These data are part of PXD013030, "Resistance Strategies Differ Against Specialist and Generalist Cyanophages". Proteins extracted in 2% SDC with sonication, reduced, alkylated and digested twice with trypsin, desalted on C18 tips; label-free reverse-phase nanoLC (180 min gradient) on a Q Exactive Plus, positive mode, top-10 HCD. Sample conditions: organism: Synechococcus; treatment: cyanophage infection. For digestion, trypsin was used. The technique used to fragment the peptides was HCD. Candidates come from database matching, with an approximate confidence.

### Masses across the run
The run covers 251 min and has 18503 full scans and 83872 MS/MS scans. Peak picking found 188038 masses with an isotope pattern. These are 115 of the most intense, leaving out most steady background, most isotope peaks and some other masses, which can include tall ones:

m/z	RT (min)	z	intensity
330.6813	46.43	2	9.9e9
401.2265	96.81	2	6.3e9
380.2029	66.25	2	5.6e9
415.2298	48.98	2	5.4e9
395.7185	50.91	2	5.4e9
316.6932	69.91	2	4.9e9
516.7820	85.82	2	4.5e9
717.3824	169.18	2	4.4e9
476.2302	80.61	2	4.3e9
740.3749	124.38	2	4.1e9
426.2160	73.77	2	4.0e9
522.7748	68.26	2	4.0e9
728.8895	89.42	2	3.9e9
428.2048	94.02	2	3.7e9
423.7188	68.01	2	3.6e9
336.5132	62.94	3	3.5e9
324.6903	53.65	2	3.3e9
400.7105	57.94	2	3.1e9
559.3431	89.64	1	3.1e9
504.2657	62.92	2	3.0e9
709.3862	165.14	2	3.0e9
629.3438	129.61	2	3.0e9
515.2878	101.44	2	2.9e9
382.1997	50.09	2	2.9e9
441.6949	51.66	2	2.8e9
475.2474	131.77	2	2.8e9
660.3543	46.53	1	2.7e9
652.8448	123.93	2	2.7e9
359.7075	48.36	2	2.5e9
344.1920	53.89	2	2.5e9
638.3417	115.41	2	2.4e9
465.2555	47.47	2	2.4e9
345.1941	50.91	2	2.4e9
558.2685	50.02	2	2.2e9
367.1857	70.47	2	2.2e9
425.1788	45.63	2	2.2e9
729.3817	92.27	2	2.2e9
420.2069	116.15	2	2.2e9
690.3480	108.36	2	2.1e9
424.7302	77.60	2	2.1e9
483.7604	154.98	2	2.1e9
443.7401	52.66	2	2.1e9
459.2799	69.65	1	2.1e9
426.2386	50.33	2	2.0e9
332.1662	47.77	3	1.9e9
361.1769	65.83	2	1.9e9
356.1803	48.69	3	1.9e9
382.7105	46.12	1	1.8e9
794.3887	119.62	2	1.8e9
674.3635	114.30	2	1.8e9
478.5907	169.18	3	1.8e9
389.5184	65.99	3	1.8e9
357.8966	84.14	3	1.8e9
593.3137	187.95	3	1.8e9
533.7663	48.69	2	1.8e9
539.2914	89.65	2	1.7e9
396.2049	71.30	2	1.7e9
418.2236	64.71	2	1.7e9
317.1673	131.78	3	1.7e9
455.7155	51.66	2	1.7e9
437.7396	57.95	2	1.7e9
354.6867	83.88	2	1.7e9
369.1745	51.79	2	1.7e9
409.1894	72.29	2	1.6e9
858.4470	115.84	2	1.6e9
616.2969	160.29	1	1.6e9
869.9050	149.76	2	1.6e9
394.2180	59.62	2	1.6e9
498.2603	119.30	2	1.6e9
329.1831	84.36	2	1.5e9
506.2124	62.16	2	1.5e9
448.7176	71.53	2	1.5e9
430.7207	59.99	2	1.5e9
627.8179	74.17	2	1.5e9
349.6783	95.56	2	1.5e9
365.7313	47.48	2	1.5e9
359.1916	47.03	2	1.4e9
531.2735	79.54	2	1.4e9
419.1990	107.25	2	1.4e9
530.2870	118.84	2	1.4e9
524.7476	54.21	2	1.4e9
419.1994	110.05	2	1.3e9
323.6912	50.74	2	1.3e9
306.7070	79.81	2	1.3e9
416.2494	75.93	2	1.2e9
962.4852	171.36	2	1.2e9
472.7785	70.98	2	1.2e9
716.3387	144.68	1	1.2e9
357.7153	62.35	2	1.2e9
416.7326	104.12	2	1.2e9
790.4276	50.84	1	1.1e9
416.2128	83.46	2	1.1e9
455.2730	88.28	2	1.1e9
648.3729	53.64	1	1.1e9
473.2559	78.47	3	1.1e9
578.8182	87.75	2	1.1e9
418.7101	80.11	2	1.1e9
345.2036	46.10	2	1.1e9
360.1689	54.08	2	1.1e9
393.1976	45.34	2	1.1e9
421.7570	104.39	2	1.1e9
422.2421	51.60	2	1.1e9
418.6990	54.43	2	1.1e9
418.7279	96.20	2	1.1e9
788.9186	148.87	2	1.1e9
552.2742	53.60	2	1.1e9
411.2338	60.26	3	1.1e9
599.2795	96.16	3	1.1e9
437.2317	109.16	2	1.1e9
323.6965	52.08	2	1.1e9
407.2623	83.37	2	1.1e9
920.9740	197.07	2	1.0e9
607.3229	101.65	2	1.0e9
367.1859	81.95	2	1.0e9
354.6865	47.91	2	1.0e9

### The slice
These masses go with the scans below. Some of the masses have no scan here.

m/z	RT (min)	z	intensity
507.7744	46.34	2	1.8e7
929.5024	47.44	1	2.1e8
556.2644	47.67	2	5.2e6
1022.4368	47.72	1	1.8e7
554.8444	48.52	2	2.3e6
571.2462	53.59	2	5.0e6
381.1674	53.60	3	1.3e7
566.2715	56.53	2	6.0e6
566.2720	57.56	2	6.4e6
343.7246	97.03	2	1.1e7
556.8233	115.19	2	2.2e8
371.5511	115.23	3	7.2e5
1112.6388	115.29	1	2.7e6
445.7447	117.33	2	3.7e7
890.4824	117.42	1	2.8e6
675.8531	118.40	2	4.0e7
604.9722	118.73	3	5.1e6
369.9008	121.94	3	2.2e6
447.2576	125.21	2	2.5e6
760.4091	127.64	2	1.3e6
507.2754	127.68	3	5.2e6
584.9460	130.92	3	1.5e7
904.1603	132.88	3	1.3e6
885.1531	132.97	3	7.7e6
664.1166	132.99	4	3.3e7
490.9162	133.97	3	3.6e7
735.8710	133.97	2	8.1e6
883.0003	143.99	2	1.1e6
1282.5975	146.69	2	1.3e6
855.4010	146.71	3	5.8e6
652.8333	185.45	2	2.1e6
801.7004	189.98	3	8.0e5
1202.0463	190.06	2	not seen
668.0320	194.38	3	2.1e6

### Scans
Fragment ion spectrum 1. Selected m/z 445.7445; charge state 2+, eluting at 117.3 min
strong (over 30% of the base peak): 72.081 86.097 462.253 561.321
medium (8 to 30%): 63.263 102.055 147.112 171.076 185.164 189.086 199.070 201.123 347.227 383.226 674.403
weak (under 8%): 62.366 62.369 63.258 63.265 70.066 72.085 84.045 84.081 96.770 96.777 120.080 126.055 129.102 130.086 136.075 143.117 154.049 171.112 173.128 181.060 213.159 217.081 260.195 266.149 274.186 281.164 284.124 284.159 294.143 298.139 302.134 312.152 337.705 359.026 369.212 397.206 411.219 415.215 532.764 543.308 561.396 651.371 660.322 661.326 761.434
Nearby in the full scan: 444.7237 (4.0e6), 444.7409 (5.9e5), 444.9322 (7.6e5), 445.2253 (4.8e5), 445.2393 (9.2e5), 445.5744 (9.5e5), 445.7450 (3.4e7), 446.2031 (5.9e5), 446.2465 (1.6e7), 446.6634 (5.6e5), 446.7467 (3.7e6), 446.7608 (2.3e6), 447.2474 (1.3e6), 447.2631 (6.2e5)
Matched peaks: y1 +K at 147.112, y2 +I at 260.195, y3 +S at 347.227, y4 +D at 462.253, y5 +V at 561.321, y5++ at 281.164, y6 +L at 674.403, y6++ at 337.705, y7 +S at 761.434, b2 +ES at 217.081, y1-H2O at 129.102, y1-NH3 at 130.086, y5-H2O at 543.308, b2-H2O at 199.070, b3-H2O at 312.152, b4-H2O at 411.219, a1 at 102.055, a2 at 189.086, internal SL-CO at 173.128, internal LV-CO at 185.164, internal SL at 201.123, internal LV at 213.159, internal VDS-H2O at 284.124, internal VDS at 302.134, internal SLVD at 415.215, imm. V at 72.081, imm. E-H2O at 84.045, imm. K-NH3 at 84.081, imm. L/I at 86.097
Sequences that fit:
1) ESLVDSIK (confidence 99%)

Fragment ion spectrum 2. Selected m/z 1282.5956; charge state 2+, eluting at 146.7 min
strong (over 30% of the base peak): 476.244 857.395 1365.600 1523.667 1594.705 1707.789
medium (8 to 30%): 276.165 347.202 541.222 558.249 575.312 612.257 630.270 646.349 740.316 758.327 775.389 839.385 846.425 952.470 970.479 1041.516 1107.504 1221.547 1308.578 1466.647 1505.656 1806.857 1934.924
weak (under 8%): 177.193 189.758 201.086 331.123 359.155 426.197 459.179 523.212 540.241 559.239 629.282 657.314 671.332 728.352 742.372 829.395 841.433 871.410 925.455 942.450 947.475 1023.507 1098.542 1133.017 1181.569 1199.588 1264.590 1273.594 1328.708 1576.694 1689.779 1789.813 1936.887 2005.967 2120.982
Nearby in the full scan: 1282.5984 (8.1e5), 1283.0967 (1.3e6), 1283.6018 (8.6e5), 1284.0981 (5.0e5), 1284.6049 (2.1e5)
Matched peaks: y2 +TR at 276.165, y3 +A at 347.202, y4 +E at 476.244, y5 +V at 575.312, y6 +A at 646.349, y7 +E at 775.389, y8 +A at 846.425, y9 +T at 947.475, y10 +C(cam) at 1107.504, y11 +N at 1221.547, y12 +S at 1308.578, y13 +G at 1365.600, y14 +T at 1466.647, y15 +G at 1523.667, y16 +A at 1594.705, y17 +L at 1707.789, y18 +V at 1806.857, y19 +Q at 1934.924, y20 +A at 2005.967, y21 +D at 2120.982, y23++ +GS at 1133.017, b2 +EA at 201.086, b6 at 559.239, b7 +A at 630.270, b8 +Q at 758.327, b9 +V at 857.395, b10 +L at 970.479, b11 +A at 1041.516, b12 +G at 1098.542, b13 +T at 1199.588, y8-NH3 at 829.395, y15-H2O at 1505.656, y16-H2O at 1576.694, y17-H2O at 1689.779, b5-H2O at 426.197, b6-H2O at 541.222, b7-H2O at 612.257, b8-H2O at 740.316, b9-H2O at 839.385, b10-H2O at 952.470, b11-H2O at 1023.507, b13-H2O at 1181.569, p-H2O++ at 1273.594, internal GSDA at 331.123, internal VGSD at 359.155
Sequences that fit:
1) EAVGSDAQVLAGTGSNC(cam)TAEAVEATR (confidence 99%)

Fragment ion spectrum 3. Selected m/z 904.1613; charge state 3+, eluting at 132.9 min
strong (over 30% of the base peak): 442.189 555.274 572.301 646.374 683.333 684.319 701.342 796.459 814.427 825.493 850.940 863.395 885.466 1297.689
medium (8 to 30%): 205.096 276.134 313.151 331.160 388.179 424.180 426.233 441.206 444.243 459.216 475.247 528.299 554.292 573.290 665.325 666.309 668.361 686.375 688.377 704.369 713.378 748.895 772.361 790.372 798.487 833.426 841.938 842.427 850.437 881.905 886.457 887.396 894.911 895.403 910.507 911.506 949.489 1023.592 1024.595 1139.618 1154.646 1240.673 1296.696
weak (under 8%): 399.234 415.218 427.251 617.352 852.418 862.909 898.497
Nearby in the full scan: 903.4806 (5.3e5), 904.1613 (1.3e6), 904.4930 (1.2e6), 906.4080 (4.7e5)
Matched peaks: y8 at 825.493, y11 +SGK(cam) at 1154.646, b16++ at 850.940, b16-H2O++ at 841.938, b16-NH3++ at 842.427, p-NH3+++ at 898.497
Sequences that fit:
1) LLVERPEDTTTLSTSGK(cam)PVVAVGQR (confidence 15%)
2) (cam)-LLVERPEDTTTLSTSGKPVVAVGQR (confidence 10%)
These differ only in where the modification sits.

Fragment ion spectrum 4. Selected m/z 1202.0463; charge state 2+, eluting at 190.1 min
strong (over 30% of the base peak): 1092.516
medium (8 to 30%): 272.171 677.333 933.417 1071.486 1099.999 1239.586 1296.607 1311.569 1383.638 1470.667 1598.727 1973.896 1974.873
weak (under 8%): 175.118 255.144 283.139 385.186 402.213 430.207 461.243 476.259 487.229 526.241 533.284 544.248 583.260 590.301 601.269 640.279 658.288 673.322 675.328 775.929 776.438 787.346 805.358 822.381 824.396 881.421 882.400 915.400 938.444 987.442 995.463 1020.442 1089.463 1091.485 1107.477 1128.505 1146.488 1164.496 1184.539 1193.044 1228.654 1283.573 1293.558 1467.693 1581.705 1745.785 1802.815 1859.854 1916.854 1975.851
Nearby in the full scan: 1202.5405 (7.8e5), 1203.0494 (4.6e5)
Matched peaks: y1 +R at 175.118, y2 +P at 272.171, y4 +GF at 476.259, y5 +G at 533.284, y6 +G at 590.301, y7 +S at 677.333, y8 +F at 824.396, y9 +G at 881.421, y10 +G at 938.444, y11 +G at 995.463, y12 +P at 1092.516, y13 +F at 1239.586, y14 +G at 1296.607, y15 +S at 1383.638, y16 +S at 1470.667, y17 +Q at 1598.727, y18 +F at 1745.785, y19 +G at 1802.815, y21 +GG at 1916.854, y22 +G at 1973.896, y22++ at 987.442, y24++ +PA at 1071.486, y25++ +G at 1099.999, y26++ +G at 1128.505, b5 at 430.207, b6 +G at 487.229, b7 +G at 544.248, b8 +G at 601.269, b9 +G at 658.288, b10 +F at 805.358, b11 +Q at 933.417, b12 +S at 1020.442, b13 +S at 1107.477, b14 +G at 1164.496, b15 +F at 1311.569, y2-NH3 at 255.144, y3-NH3 at 402.213, y17-NH3 at 1581.705, y25-NH3++ at 1091.485, b7-H2O at 526.241, b8-H2O at 583.260, b9-H2O at 640.279, b10-H2O at 787.346, b11-H2O at 915.400, b13-H2O at 1089.463, b14-H2O at 1146.488, b15-H2O at 1293.558, a15 at 1283.573, p-H2O++ at 1193.044, internal GGPA at 283.139
Sequences that fit:
1) FGGPAGGGGFQSSGFPGGGFSGGGFPR (confidence 99%)

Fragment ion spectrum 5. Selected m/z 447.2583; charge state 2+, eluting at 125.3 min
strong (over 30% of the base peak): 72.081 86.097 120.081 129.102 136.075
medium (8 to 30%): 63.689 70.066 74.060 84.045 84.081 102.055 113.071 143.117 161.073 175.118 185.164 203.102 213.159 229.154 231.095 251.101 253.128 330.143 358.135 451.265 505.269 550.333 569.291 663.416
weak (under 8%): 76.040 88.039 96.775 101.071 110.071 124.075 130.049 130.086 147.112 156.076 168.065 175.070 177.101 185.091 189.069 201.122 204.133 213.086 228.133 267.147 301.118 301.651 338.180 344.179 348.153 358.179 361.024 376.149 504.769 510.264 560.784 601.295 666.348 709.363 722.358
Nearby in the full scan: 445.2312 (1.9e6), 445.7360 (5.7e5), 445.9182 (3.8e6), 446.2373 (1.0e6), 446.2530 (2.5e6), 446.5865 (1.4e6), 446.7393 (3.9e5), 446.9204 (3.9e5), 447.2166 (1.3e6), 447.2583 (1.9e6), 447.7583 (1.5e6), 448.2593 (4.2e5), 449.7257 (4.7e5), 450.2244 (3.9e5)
Matched peaks: y1 +R at 175.118, y2 +Y at 338.180, y3 +L at 451.265, y4 +V at 550.333, y5 +L at 663.416, b2 +TE at 231.095, b3 +L at 344.179, b2-H2O at 213.086, a1 at 74.060, a2 at 203.102, internal LV-CO at 185.164, internal LV at 213.159, imm. V at 72.081, imm. E-H2O at 84.045, imm. L/I at 86.097, imm. E at 102.055, imm. Y at 136.075
Sequences that fit:
1) TELVLYR (confidence 99%)

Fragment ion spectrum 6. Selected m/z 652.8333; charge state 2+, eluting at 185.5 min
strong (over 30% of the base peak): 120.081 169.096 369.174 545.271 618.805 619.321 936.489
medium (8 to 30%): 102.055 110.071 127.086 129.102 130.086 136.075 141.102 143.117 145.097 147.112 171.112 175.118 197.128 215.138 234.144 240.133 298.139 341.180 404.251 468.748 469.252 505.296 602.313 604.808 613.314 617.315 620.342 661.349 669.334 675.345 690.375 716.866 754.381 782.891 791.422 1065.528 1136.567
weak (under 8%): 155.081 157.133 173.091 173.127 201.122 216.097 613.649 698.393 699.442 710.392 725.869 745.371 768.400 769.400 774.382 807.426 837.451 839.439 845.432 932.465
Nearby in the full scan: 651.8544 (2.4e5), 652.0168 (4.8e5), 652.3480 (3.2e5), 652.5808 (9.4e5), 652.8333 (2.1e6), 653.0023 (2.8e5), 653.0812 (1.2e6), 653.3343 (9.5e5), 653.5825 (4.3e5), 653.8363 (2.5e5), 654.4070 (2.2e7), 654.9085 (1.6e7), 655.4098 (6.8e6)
Matched peaks: y1 +R at 175.118, y3 +FF at 469.252, y5 +AE at 669.334, y6 +V at 768.400, y7 +A at 839.439, y8 +P at 936.489, y8++ at 468.748, y9 +E at 1065.528, y10 +A at 1136.567, y11++ +P at 617.315, b2 +AP at 169.096, b3 +A at 240.133, b4 +E at 369.174, a2 at 141.102, a4 at 341.180, internal PAE at 298.139, imm. E at 102.055, imm. F at 120.081
Sequences that fit:
1) APAEPAVAEFFR (confidence 99%)

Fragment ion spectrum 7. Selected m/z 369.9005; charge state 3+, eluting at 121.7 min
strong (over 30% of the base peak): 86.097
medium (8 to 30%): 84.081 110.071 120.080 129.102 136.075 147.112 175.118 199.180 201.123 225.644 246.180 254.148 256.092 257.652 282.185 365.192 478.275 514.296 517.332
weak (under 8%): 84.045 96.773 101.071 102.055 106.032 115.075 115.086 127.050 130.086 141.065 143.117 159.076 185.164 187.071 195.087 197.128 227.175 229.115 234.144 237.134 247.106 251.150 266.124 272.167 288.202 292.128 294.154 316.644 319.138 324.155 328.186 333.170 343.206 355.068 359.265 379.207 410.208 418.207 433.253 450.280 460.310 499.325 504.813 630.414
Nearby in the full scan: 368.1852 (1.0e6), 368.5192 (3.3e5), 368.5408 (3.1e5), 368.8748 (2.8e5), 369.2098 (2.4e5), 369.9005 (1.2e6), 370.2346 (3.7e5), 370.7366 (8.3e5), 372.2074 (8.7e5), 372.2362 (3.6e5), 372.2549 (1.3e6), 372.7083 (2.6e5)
Matched peaks: no ion series assigned
Sequences that fit: unidentified

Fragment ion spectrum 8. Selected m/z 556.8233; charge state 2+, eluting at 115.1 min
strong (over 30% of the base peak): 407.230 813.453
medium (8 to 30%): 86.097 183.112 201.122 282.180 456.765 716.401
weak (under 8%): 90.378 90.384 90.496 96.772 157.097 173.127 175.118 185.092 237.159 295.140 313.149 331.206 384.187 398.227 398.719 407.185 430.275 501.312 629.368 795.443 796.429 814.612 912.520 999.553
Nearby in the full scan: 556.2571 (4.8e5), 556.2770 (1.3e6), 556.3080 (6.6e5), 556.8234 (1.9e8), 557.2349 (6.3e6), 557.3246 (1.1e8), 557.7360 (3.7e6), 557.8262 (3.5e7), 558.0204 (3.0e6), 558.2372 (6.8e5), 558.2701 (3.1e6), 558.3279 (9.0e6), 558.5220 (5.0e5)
Matched peaks: y1 +R at 175.118, y3 +GV at 331.206, y4 +V at 430.275, y5 +A at 501.312, y6 +Q at 629.368, y7 +S at 716.401, y8 +P at 813.453, y8++ at 407.230, y9 +V at 912.520, y9++ at 456.765, y10 +S at 999.553, b2 +IS at 201.122, y8-H2O at 795.443, y8-NH3 at 796.429, y8-H2O++ at 398.227, y8-NH3++ at 398.719, b2-H2O at 183.112, b3-H2O at 282.180, a2 at 173.127, internal VG at 157.097, internal PS at 185.092, internal PSQ-H2O at 295.140, internal PSQ at 313.149, internal PSQA at 384.187, imm. L/I at 86.097
Sequences that fit:
1) ISVPSQAVGVR (confidence 99%)

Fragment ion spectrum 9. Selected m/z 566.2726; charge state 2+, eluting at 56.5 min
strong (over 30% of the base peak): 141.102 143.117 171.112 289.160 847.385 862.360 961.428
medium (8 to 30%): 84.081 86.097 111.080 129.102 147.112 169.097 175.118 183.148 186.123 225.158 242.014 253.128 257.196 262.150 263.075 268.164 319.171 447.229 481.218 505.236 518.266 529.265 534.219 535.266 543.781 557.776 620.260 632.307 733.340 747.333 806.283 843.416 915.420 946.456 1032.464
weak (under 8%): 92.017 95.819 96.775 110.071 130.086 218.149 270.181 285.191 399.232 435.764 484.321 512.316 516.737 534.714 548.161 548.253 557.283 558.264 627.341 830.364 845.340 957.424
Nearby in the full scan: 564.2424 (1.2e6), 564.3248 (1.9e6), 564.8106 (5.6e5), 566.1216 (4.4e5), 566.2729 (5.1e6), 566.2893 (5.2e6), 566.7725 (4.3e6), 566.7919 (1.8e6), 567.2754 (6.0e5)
Matched peaks: y1 +R at 175.118, y2 +S at 262.150, y3 +G at 319.171, y4 +Q at 447.229, y5 +A at 518.266, y6 +N at 632.307, y7 +D at 747.333, y8 +S(fo) at 862.360, y9 +V at 961.428, y9++ at 481.218, y10 +A at 1032.464, y10++ at 516.737, b2 +VA at 171.112, b3 +V at 270.181, b10 at 957.424, y8-NH3 at 845.340, a2 at 143.117
Sequences that fit:
1) VAVS(fo)DNAQGSR (confidence 90%)

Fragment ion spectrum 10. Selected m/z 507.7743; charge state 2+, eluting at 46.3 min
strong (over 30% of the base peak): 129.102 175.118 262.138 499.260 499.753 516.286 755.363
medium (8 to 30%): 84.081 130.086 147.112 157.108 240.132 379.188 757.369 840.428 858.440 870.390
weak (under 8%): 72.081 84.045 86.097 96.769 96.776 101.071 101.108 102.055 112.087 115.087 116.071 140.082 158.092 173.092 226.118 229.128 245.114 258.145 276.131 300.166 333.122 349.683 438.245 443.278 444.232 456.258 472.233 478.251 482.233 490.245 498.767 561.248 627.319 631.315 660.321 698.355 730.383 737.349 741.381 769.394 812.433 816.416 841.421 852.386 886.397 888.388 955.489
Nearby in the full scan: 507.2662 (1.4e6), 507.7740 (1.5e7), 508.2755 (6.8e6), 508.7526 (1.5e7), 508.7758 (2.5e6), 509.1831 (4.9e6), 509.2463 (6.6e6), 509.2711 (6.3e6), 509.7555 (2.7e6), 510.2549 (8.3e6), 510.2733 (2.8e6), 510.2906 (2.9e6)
Matched peaks: y1 +R at 175.118, y5 at 516.286, y6 +D at 631.315, y7 +V at 730.383, y8 +Q at 858.440, b4 at 499.260, b5 +Q at 627.319, b6 +A at 698.355, b6++ at 349.683, b7 +A at 769.394, b8 +A at 840.428, y1-H2O at 157.108, y1-NH3 at 158.092, y2-NH3 at 229.128, y3-NH3 at 300.166, y8-NH3 at 841.421, b4-NH3 at 482.233, a8 at 812.433, p-H2O++ at 498.767, imm. V at 72.081, imm. Q-NH3 at 84.045, imm. Q at 101.071, imm. R-NH3 at 112.087
Sequences that fit:
1) RQVDQAAAR (confidence 99%)

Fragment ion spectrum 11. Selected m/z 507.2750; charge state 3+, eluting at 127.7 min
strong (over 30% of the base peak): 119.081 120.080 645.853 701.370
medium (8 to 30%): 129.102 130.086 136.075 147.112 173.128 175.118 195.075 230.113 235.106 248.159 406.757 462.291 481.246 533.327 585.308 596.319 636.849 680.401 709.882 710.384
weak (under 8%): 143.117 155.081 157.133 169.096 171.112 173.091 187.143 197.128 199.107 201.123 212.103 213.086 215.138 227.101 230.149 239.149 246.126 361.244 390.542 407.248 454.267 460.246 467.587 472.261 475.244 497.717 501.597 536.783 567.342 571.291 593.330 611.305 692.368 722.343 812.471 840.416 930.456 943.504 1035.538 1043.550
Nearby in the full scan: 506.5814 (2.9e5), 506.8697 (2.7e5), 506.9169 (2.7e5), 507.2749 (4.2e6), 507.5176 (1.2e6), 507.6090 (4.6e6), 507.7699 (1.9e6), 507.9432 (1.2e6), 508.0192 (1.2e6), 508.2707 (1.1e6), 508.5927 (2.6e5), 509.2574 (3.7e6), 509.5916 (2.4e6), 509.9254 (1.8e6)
Matched peaks: y1 +K at 147.112, y2 +T at 248.159, y3 +L at 361.244, y4 +T at 462.291, y5 +A at 533.327, y6 +F at 680.401, y9 +PEE at 1035.538, y10++ +R at 596.319, y11++ +V at 645.853, y12++ +Q at 709.882, b2 +TQ at 230.113, b7 at 840.416, y1-H2O at 129.102, y1-NH3 at 130.086, y2-H2O at 230.149, y11-H2O++ at 636.849, y12-NH3++ at 701.370, b2-H2O at 212.103, b2-NH3 at 213.086, p-NH3+++ at 501.597, internal AT-H2O at 155.081, internal AT at 173.091, internal TL-CO at 187.143, internal TL-H2O at 197.128, internal PE-CO at 199.107, internal TL at 215.138, internal PE at 227.101, imm. F at 120.080, y12++ isotope at 710.384
Sequences that fit:
1) TQVRPEEFATLTK (confidence 99%)

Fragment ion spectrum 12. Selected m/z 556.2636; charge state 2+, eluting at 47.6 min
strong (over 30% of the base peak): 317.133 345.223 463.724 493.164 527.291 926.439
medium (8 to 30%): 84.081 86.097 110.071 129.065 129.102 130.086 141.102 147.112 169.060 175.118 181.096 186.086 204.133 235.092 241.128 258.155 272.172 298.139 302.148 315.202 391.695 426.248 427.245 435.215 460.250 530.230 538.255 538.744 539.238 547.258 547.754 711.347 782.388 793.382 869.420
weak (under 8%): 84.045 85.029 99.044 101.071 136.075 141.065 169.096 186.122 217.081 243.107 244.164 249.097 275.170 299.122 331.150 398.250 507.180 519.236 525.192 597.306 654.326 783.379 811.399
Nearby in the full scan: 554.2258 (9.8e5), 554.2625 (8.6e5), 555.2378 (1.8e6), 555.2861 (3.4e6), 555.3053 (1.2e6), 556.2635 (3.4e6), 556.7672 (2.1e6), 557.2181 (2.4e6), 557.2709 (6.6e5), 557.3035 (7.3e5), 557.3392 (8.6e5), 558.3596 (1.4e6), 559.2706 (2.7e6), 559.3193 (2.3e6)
Matched peaks: y1 +R at 175.118, y3 +GL at 345.223, y4 +N(deam) at 460.250, y5 +H at 597.306, y6 +G at 654.326, y7 +G at 711.347, y8 +A at 782.388, y8++ at 391.695, y9 +S at 869.420, y9++ at 435.215, y10 +G at 926.439, y10++ at 463.724, b2 +GQ at 186.086, b3 +G at 243.107, y11-NH3++ at 519.236, b2-NH3 at 169.060, p-H2O++ at 547.258, p-NH3++ at 547.754, imm. Q-NH3 at 84.045, imm. L/I at 86.097, imm. Q at 101.071, imm. H at 110.071
Sequences that fit:
1) GQGSAGGHN(deam)GLR (confidence 99%)

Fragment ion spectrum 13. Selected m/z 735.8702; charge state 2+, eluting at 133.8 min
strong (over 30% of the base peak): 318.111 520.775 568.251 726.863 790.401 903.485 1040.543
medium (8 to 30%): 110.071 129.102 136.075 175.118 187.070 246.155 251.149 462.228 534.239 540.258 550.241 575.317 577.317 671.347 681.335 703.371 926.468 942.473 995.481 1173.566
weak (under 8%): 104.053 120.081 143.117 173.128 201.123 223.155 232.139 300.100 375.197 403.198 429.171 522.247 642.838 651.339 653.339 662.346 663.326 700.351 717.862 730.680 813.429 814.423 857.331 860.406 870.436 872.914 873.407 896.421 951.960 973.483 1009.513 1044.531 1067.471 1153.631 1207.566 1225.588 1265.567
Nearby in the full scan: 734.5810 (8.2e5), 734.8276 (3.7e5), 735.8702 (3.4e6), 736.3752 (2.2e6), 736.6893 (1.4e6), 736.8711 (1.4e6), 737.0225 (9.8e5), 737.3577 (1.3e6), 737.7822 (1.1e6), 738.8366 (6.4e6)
Matched peaks: y1 +R at 175.118, y2 +A at 246.155, y3 +E at 375.197, y4 +S at 462.228, y5 +L at 575.317, y6 +Q at 703.371, y7 +S at 790.401, y8 +I at 903.485, y9 +H at 1040.543, y9++ at 520.775, y10 +I at 1153.631, y10++ at 577.317, y11++ +M at 642.838, y12++ +G at 671.347, b2 +EG at 187.070, b3 +M at 318.111, b5 +IH at 568.251, b6 +I at 681.335, b8 +SQ at 896.421, b9 +L at 1009.513, b11 +SE at 1225.588, y12-H2O++ at 662.346, b3-H2O at 300.100, b5-H2O at 550.241, b6-H2O at 663.326, b10-NH3++ at 540.258, b11-H2O at 1207.566, a6 at 653.339, p-H2O++ at 726.863, internal IS-CO at 173.128, internal IS at 201.123, internal IH-CO at 223.155, internal IH at 251.149, imm. M at 104.053, imm. H at 110.071
Sequences that fit:
1) EGMIHISQLSEAR (confidence 99%)

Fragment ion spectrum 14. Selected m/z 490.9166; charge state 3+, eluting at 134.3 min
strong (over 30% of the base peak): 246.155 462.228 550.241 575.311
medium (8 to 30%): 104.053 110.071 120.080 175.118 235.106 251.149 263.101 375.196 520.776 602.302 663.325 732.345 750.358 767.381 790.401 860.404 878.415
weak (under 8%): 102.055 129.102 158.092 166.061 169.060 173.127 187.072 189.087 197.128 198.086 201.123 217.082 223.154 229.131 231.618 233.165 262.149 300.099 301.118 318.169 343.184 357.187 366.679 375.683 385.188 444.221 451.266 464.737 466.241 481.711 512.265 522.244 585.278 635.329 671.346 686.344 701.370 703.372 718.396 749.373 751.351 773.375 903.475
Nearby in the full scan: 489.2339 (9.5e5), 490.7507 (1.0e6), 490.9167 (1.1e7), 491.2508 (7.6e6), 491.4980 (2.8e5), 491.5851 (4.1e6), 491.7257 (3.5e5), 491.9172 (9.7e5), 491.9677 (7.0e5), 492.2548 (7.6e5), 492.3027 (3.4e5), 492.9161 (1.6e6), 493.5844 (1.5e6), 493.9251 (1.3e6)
Same neutral mass as scan 13, at another charge and at about the same time. Recurring here: that scan's y2, y3, y4, y5, y6, y7, y9++ and y12++.
Matched peaks: y1 +R at 175.118, y2 +A at 246.155, y3 +E at 375.196, y4 +S at 462.228, y4++ at 231.618, y5 +L at 575.311, y6 +Q at 703.372, y7 +S at 790.401, y9++ +HI at 520.776, y12++ +GMI at 671.346, b2 +EG at 187.072, y1-NH3 at 158.092, y2-NH3 at 229.131, y3-H2O at 357.187, y4-H2O at 444.221, y6-NH3 at 686.344, y6-H2O++ at 343.184, y7-NH3 at 773.375, y9-NH3++ at 512.265, b2-H2O at 169.060, b3-H2O at 300.099, b5-H2O at 550.241, b6-H2O at 663.325, b7-H2O at 750.358, b7-H2O++ at 375.683, b8-H2O at 878.415, a1 at 102.055, internal IS-CO at 173.127, internal SE-CO at 189.087, internal IS at 201.123, internal SE at 217.082, internal IH-CO at 223.154, internal IH at 251.149, internal IHIS at 451.266, internal HISQ at 466.241, imm. M at 104.053, imm. H at 110.071
Sequences that fit:
1) EGMIHISQLSEAR (confidence 99%)

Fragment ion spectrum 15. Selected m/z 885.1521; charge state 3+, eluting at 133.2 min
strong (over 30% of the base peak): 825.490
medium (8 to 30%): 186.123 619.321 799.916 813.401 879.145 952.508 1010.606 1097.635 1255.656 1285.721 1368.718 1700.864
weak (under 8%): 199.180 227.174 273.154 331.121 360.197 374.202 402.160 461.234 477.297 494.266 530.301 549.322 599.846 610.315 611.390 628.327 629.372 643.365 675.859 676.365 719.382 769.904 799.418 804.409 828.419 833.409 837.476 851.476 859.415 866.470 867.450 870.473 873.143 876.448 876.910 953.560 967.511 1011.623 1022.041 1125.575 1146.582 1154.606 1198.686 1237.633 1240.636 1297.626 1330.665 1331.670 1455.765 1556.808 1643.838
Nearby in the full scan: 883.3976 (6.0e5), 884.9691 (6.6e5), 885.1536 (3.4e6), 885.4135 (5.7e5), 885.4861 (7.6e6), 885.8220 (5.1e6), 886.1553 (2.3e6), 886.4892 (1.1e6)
Matched peaks: y3 +GQR at 360.197, y5 +AV at 530.301, y6 +V at 629.372, y8 +PV at 825.490, y9++ +K at 477.297, y10 +G at 1010.606, y11 +S at 1097.635, y11++ at 549.322, y12 +T at 1198.686, y12++ at 599.846, y13 +S at 1285.721, y13++ at 643.365, y17++ at 851.476, y20++ +PED at 1022.041, b2 +LL at 227.174, b5 +VER at 611.390, b7 +PE at 837.476, b8 +D at 952.508, b10 +TT at 1154.606, b11 +T at 1255.656, b11++ at 628.327, b12 +L at 1368.718, b13 +S at 1455.765, b14 +T at 1556.808, b15 +S at 1643.838, b16 +G at 1700.864, b11-H2O at 1237.633, b11-H2O++ at 619.321, b12-H2O++ at 675.859, b12-NH3++ at 676.365, b13-H2O++ at 719.382, b14-H2O++ at 769.904, a2 at 199.180, p-H2O+++ at 879.145, internal GK at 186.123, internal SGK at 273.154, internal TSGK at 374.202
Sequences that fit:
1) LLVERPEDTTTLSTSGKPVVAVGQR (confidence 99%)

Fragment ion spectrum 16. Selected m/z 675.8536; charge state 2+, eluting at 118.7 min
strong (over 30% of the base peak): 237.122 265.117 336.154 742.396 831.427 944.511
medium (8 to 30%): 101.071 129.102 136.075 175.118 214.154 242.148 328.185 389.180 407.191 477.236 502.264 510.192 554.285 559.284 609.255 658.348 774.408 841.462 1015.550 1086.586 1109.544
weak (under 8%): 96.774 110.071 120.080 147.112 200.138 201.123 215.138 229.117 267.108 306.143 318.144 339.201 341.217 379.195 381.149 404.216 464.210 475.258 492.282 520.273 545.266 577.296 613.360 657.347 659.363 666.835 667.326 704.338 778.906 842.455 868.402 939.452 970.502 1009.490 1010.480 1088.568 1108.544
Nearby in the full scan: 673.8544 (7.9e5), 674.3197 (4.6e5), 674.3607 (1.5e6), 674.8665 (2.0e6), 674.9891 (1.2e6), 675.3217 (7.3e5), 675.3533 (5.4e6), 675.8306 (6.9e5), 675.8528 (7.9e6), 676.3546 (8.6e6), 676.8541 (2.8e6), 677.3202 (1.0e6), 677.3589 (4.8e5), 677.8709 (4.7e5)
Matched peaks: y1 +R at 175.118, y5 at 477.236, y8 +VPT at 774.408, y9 +G at 831.427, y10 +L at 944.511, y11 +A at 1015.550, y12 +A at 1086.586, b2 +TY at 265.117, b3 +A at 336.154, b4 +A at 407.191, b5 +L at 520.273, b6 +G at 577.296, y8-NH3++ at 379.195, b3-H2O at 318.144, b4-H2O at 389.180, b5-H2O at 502.264, b6-H2O at 559.284, b7-H2O at 658.348, a2 at 237.122, a5 at 492.282, internal ALG at 242.148, internal YAA at 306.143, internal ALGV at 341.217, imm. Y at 136.075
Sequences that fit:
1) TYAALGVPTGSASR (confidence 99%)

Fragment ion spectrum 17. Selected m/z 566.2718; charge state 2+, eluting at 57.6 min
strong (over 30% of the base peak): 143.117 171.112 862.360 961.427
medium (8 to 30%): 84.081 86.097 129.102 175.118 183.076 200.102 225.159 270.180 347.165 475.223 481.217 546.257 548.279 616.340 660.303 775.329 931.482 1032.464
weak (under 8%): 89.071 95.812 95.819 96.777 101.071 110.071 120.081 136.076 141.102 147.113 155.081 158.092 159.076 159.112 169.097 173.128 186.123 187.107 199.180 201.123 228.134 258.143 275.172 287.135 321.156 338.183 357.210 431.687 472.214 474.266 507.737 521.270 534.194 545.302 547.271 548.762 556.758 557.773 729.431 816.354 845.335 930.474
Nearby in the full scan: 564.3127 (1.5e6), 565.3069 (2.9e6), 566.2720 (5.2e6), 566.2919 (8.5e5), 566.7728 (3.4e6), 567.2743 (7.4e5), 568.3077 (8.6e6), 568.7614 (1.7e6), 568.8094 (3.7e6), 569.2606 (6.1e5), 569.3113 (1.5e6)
The same precursor as scan 9. A modification may sit on another residue here, which would move the fragments between the two sites. Recurring here: that scan's b2, b3, y1, y8, y9, y9++ and y10.
Matched peaks: y1 +R at 175.118, y3 +GS(fo) at 347.165, y4 +Q at 475.223, y5 +A at 546.257, y6 +N at 660.303, y7 +D at 775.329, y8 +S at 862.360, y8++ at 431.687, y9 +V at 961.427, y9++ at 481.217, y10 +A at 1032.464, b2 +VA at 171.112, b3 +V at 270.180, b4 +S at 357.210, y1-NH3 at 158.092, y8-NH3 at 845.335, y9-H2O++ at 472.214, a2 at 143.117, internal VS-CO at 159.112, internal VS-H2O at 169.097, internal VS at 187.107, internal AQ at 200.102, internal AVS at 258.143, imm. Q at 101.071
Sequences that fit:
1) VAVSDNAQGS(fo)R (confidence 90%)

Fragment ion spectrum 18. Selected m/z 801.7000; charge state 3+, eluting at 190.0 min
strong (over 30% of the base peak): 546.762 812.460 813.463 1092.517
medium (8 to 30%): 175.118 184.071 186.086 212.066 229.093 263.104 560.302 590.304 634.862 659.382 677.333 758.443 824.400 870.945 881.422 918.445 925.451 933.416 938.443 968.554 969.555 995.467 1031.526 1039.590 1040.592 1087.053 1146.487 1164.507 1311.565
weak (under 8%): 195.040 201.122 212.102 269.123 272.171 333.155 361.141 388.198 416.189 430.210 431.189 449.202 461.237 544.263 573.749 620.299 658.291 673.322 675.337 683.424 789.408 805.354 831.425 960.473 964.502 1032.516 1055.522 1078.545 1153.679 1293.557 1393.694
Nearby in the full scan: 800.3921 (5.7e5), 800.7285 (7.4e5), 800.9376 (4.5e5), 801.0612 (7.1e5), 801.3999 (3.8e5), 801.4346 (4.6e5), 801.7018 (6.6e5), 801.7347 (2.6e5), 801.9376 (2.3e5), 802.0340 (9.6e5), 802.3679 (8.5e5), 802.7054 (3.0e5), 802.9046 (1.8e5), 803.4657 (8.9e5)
Same neutral mass as scan 4, in a different charge state and at about the same time. Recurring here: that scan's y2, y6, y7, y8, y9, y10, y11 and y12.
Matched peaks: y1 +R at 175.118, y2 +P at 272.171, y6 at 590.304, y7 +S at 677.333, y8 +F at 824.400, y9 +G at 881.422, y10 +G at 938.443, y11 +G at 995.467, y12 +P at 1092.517, y12++ at 546.762, y13++ +F at 620.299, b5 at 430.210, b9 at 658.291, b10 +F at 805.354, b11 +Q at 933.416, b14 +SSG at 1164.507, b15 +F at 1311.565, b14-H2O at 1146.487, b15-H2O at 1293.557, internal AGG at 186.086, internal GGP at 212.102, internal GGGG at 229.093, internal PGGG at 269.123, internal GFQ at 333.155, internal PGGGF at 416.189
Sequences that fit:
1) FGGPAGGGGFQSSGFPGGGFSGGGFPR (confidence 99%)

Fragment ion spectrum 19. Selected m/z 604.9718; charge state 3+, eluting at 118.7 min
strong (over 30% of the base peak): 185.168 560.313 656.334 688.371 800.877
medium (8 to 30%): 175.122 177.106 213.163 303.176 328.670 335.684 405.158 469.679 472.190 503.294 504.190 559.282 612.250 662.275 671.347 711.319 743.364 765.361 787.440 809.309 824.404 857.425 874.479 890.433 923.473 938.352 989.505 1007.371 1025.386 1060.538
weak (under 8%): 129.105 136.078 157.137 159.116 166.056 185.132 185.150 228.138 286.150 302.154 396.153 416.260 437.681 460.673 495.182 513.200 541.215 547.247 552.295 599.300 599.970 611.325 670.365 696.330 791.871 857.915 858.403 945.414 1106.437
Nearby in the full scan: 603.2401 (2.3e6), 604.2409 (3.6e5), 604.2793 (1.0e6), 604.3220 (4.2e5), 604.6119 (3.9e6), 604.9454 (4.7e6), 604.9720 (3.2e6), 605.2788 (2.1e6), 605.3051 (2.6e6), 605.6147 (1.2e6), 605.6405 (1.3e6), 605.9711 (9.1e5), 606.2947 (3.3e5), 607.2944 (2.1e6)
Matched peaks: y5 at 559.282, y6 +P at 656.334, y6++ at 328.670, y7 +S at 743.364, y8 +F at 890.433, y9 +V at 989.505, y10 +A at 1060.538, y11++ +H at 599.300, y14++ +C(cam)AT at 765.361, y15++ +A at 800.877, y16++ +I at 857.425, b8 at 824.404, b9 +V at 923.473, y2-H2O at 286.150, y15-H2O++ at 791.871
Sequences that fit:
1) VIAC(cam)ATHAVFSPPASER (confidence 99%)

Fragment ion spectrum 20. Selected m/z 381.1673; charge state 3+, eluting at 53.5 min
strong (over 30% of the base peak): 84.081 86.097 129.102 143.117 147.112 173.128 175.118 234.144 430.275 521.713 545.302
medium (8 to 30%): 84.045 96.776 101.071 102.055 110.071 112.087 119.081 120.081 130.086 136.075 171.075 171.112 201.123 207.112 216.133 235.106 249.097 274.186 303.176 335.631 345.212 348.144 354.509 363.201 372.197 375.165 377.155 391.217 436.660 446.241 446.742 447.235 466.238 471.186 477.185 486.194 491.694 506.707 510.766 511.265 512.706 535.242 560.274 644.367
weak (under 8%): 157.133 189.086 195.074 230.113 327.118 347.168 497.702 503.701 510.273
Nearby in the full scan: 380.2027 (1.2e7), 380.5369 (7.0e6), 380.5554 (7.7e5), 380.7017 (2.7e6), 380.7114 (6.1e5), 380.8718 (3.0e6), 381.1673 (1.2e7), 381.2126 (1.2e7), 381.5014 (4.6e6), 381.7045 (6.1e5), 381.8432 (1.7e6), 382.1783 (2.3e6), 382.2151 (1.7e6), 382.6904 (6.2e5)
Against scan 9, the neutral mass is about 9.95 Da heavier. The peaks in common include that scan's b2 and y1. Moved by the same mass, divided by the ion's charge: scan 9's y9++ to 486.194, y10++ to 521.713.
Matched peaks: y1 +R at 175.118, y8++ at 436.660, y9++ +V at 486.194, y10++ +A at 521.713, y10+++ at 348.144, b2 +VA at 171.112, y9-H2O++ at 477.185, y10-H2O++ at 512.706, a2 at 143.117, p-H2O+++ at 375.165, imm. Q-NH3 at 84.045, imm. Q at 101.071, imm. R-NH3 at 112.087
Sequences that fit:
1) VAVSDNAQGSR and a calcium ion in place of two protons (+37.947 Da), position not fixed by the fragments (confidence 90%)

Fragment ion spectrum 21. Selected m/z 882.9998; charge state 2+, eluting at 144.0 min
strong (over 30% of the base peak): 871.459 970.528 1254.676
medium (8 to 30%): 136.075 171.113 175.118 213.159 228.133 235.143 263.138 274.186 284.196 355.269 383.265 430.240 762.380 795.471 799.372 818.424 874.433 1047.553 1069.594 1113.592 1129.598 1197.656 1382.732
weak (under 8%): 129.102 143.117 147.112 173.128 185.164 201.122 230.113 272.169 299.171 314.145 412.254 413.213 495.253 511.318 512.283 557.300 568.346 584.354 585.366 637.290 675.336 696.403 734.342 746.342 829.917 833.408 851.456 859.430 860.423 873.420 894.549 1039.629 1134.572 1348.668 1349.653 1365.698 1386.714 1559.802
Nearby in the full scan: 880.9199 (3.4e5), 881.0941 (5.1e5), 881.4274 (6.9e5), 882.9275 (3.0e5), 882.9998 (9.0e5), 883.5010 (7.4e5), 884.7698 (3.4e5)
Matched peaks: y1 +R at 175.118, y2 +V at 274.186, y8 at 871.459, y9 +V at 970.528, y10 +V at 1069.594, y11 +Q at 1197.656, y12 +G at 1254.676, y13 +Q at 1382.732, b2 +VL at 213.159, b3 +A at 284.196, b4 +V at 383.265, b5 +Q at 511.318, b6 +G at 568.346, b7 +Q at 696.403, b8 +V at 795.471, y13-NH3 at 1365.698, a2 at 185.164, a4 at 355.269, internal AV-CO at 143.117, internal AV at 171.113, internal VQ at 228.133, internal AVQ at 299.171, internal QGQ at 314.145, internal LAVQ at 412.254, internal VQGQ at 413.213
Sequences that fit:
1) VLAVQGQVVPATNVDVR (confidence 99%)

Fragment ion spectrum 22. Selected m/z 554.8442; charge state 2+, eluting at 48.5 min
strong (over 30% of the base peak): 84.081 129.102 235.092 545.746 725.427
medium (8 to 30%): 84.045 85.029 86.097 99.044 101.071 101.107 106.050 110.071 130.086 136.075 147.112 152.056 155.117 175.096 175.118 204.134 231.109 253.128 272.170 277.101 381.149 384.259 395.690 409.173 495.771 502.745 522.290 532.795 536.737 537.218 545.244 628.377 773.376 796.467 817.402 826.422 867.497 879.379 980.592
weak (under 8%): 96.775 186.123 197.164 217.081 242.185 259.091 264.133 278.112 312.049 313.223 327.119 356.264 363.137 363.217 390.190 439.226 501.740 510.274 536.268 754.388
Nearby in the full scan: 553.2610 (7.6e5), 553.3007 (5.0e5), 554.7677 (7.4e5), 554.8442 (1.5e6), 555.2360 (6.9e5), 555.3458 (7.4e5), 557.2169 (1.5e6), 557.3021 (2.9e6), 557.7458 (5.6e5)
Matched peaks: y1 +K at 147.112, y2 +G at 204.134, y6 at 628.377, y7 +P at 725.427, y7++ at 363.217, y8 +A at 796.467, y9 +A at 867.497, y10 +L at 980.592, b2 +KL at 242.185, b3 +A at 313.223, b4 +A at 384.259, y1-H2O at 129.102, y1-NH3 at 130.086, y2-H2O at 186.123, a1 at 101.107, a4 at 356.264, imm. K-NH3 at 84.081, imm. L/I at 86.097
Sequences that fit:
1) KLAAPPAAK(cam)GK (confidence 70%)

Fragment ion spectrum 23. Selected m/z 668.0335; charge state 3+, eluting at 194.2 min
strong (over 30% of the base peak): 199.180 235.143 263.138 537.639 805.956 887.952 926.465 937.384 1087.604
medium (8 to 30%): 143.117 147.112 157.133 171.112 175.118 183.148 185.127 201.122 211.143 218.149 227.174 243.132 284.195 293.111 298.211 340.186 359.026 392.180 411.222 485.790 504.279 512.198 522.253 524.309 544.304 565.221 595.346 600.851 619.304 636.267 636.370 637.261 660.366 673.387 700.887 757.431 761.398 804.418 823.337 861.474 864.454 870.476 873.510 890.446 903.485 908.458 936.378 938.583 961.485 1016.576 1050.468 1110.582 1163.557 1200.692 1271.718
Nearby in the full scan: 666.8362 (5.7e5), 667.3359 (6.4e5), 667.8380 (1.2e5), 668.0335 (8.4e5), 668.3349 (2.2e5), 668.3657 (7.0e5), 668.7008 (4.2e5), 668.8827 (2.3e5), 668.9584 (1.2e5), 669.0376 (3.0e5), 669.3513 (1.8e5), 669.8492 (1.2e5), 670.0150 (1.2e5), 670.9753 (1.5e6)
Matched peaks: y1 +K at 147.112, y2 +A at 218.149, y5 +NAT at 504.279, y6 +D at 619.304, y7 +K(cam) at 804.418, y8 +V at 903.485, y9 +L at 1016.576, y10 +A at 1087.604, y10++ at 544.304, y11 +I at 1200.692, y11++ at 600.851, y12 +A at 1271.718, y12++ at 636.370, y13++ +E at 700.887, y14++ +L at 757.431, y15++ +P at 805.956, y15+++ at 537.639, y16++ +E at 870.476, b2 +VY at 263.138, b3 +E at 392.180, y2-NH3 at 201.122, y16-H2O++ at 861.474, a2 at 235.143, internal AI-CO at 157.133, internal PL-CO at 183.148, internal AI at 185.127, internal PL at 211.143, internal LE at 243.132, internal ALV at 284.195, internal YE at 293.111, internal IAL at 298.211, internal EPL at 340.186, internal PLEA at 411.222, internal PLEAI at 524.309, internal PLEAIA at 595.346
Sequences that fit:
1) VYEPLEAIALVK(cam)DNATAK (confidence 90%)

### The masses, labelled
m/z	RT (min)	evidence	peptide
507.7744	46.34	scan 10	RQVDQAAAR
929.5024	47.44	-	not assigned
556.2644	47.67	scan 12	GQGSAGGHN(deam)GLR
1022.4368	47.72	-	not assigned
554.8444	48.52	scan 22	KLAAPPAAK(cam)GK (uncertain)
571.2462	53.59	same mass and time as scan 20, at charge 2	VAVSDNAQGSR and a calcium ion in place of two protons (+37.947 Da), position not fixed by the fragments
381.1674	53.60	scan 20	VAVSDNAQGSR with a calcium ion in place of two protons (+37.947 Da) (unlocalised)
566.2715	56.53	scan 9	VAVS(fo)DNAQGSR
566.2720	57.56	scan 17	VAVSDNAQGS(fo)R
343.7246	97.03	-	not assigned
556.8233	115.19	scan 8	ISVPSQAVGVR
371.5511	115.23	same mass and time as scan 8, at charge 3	ISVPSQAVGVR
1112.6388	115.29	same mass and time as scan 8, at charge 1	ISVPSQAVGVR
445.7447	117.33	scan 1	ESLVDSIK
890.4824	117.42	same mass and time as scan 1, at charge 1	ESLVDSIK
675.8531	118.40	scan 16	TYAALGVPTGSASR
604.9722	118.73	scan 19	VIAC(cam)ATHAVFSPPASER
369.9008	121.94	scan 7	not assigned
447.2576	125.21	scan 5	TELVLYR
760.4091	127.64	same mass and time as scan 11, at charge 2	TQVRPEEFATLTK
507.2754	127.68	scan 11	TQVRPEEFATLTK
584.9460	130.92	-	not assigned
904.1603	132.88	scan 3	LLVERPEDTTTLSTSGK(cam)PVVAVGQR (only a guess)
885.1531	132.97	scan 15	LLVERPEDTTTLSTSGKPVVAVGQR
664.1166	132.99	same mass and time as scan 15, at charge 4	LLVERPEDTTTLSTSGKPVVAVGQR
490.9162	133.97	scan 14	EGMIHISQLSEAR
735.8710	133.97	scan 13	EGMIHISQLSEAR
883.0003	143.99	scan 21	VLAVQGQVVPATNVDVR
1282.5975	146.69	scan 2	EAVGSDAQVLAGTGSNC(cam)TAEAVEATR
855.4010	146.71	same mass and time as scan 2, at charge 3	EAVGSDAQVLAGTGSNC(cam)TAEAVEATR
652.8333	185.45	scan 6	APAEPAVAEFFR
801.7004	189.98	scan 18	FGGPAGGGGFQSSGFPGGGFSGGGFPR
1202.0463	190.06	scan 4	FGGPAGGGGFQSSGFPGGGFSGGGFPR
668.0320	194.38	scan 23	VYEPLEAIALVK(cam)DNATAK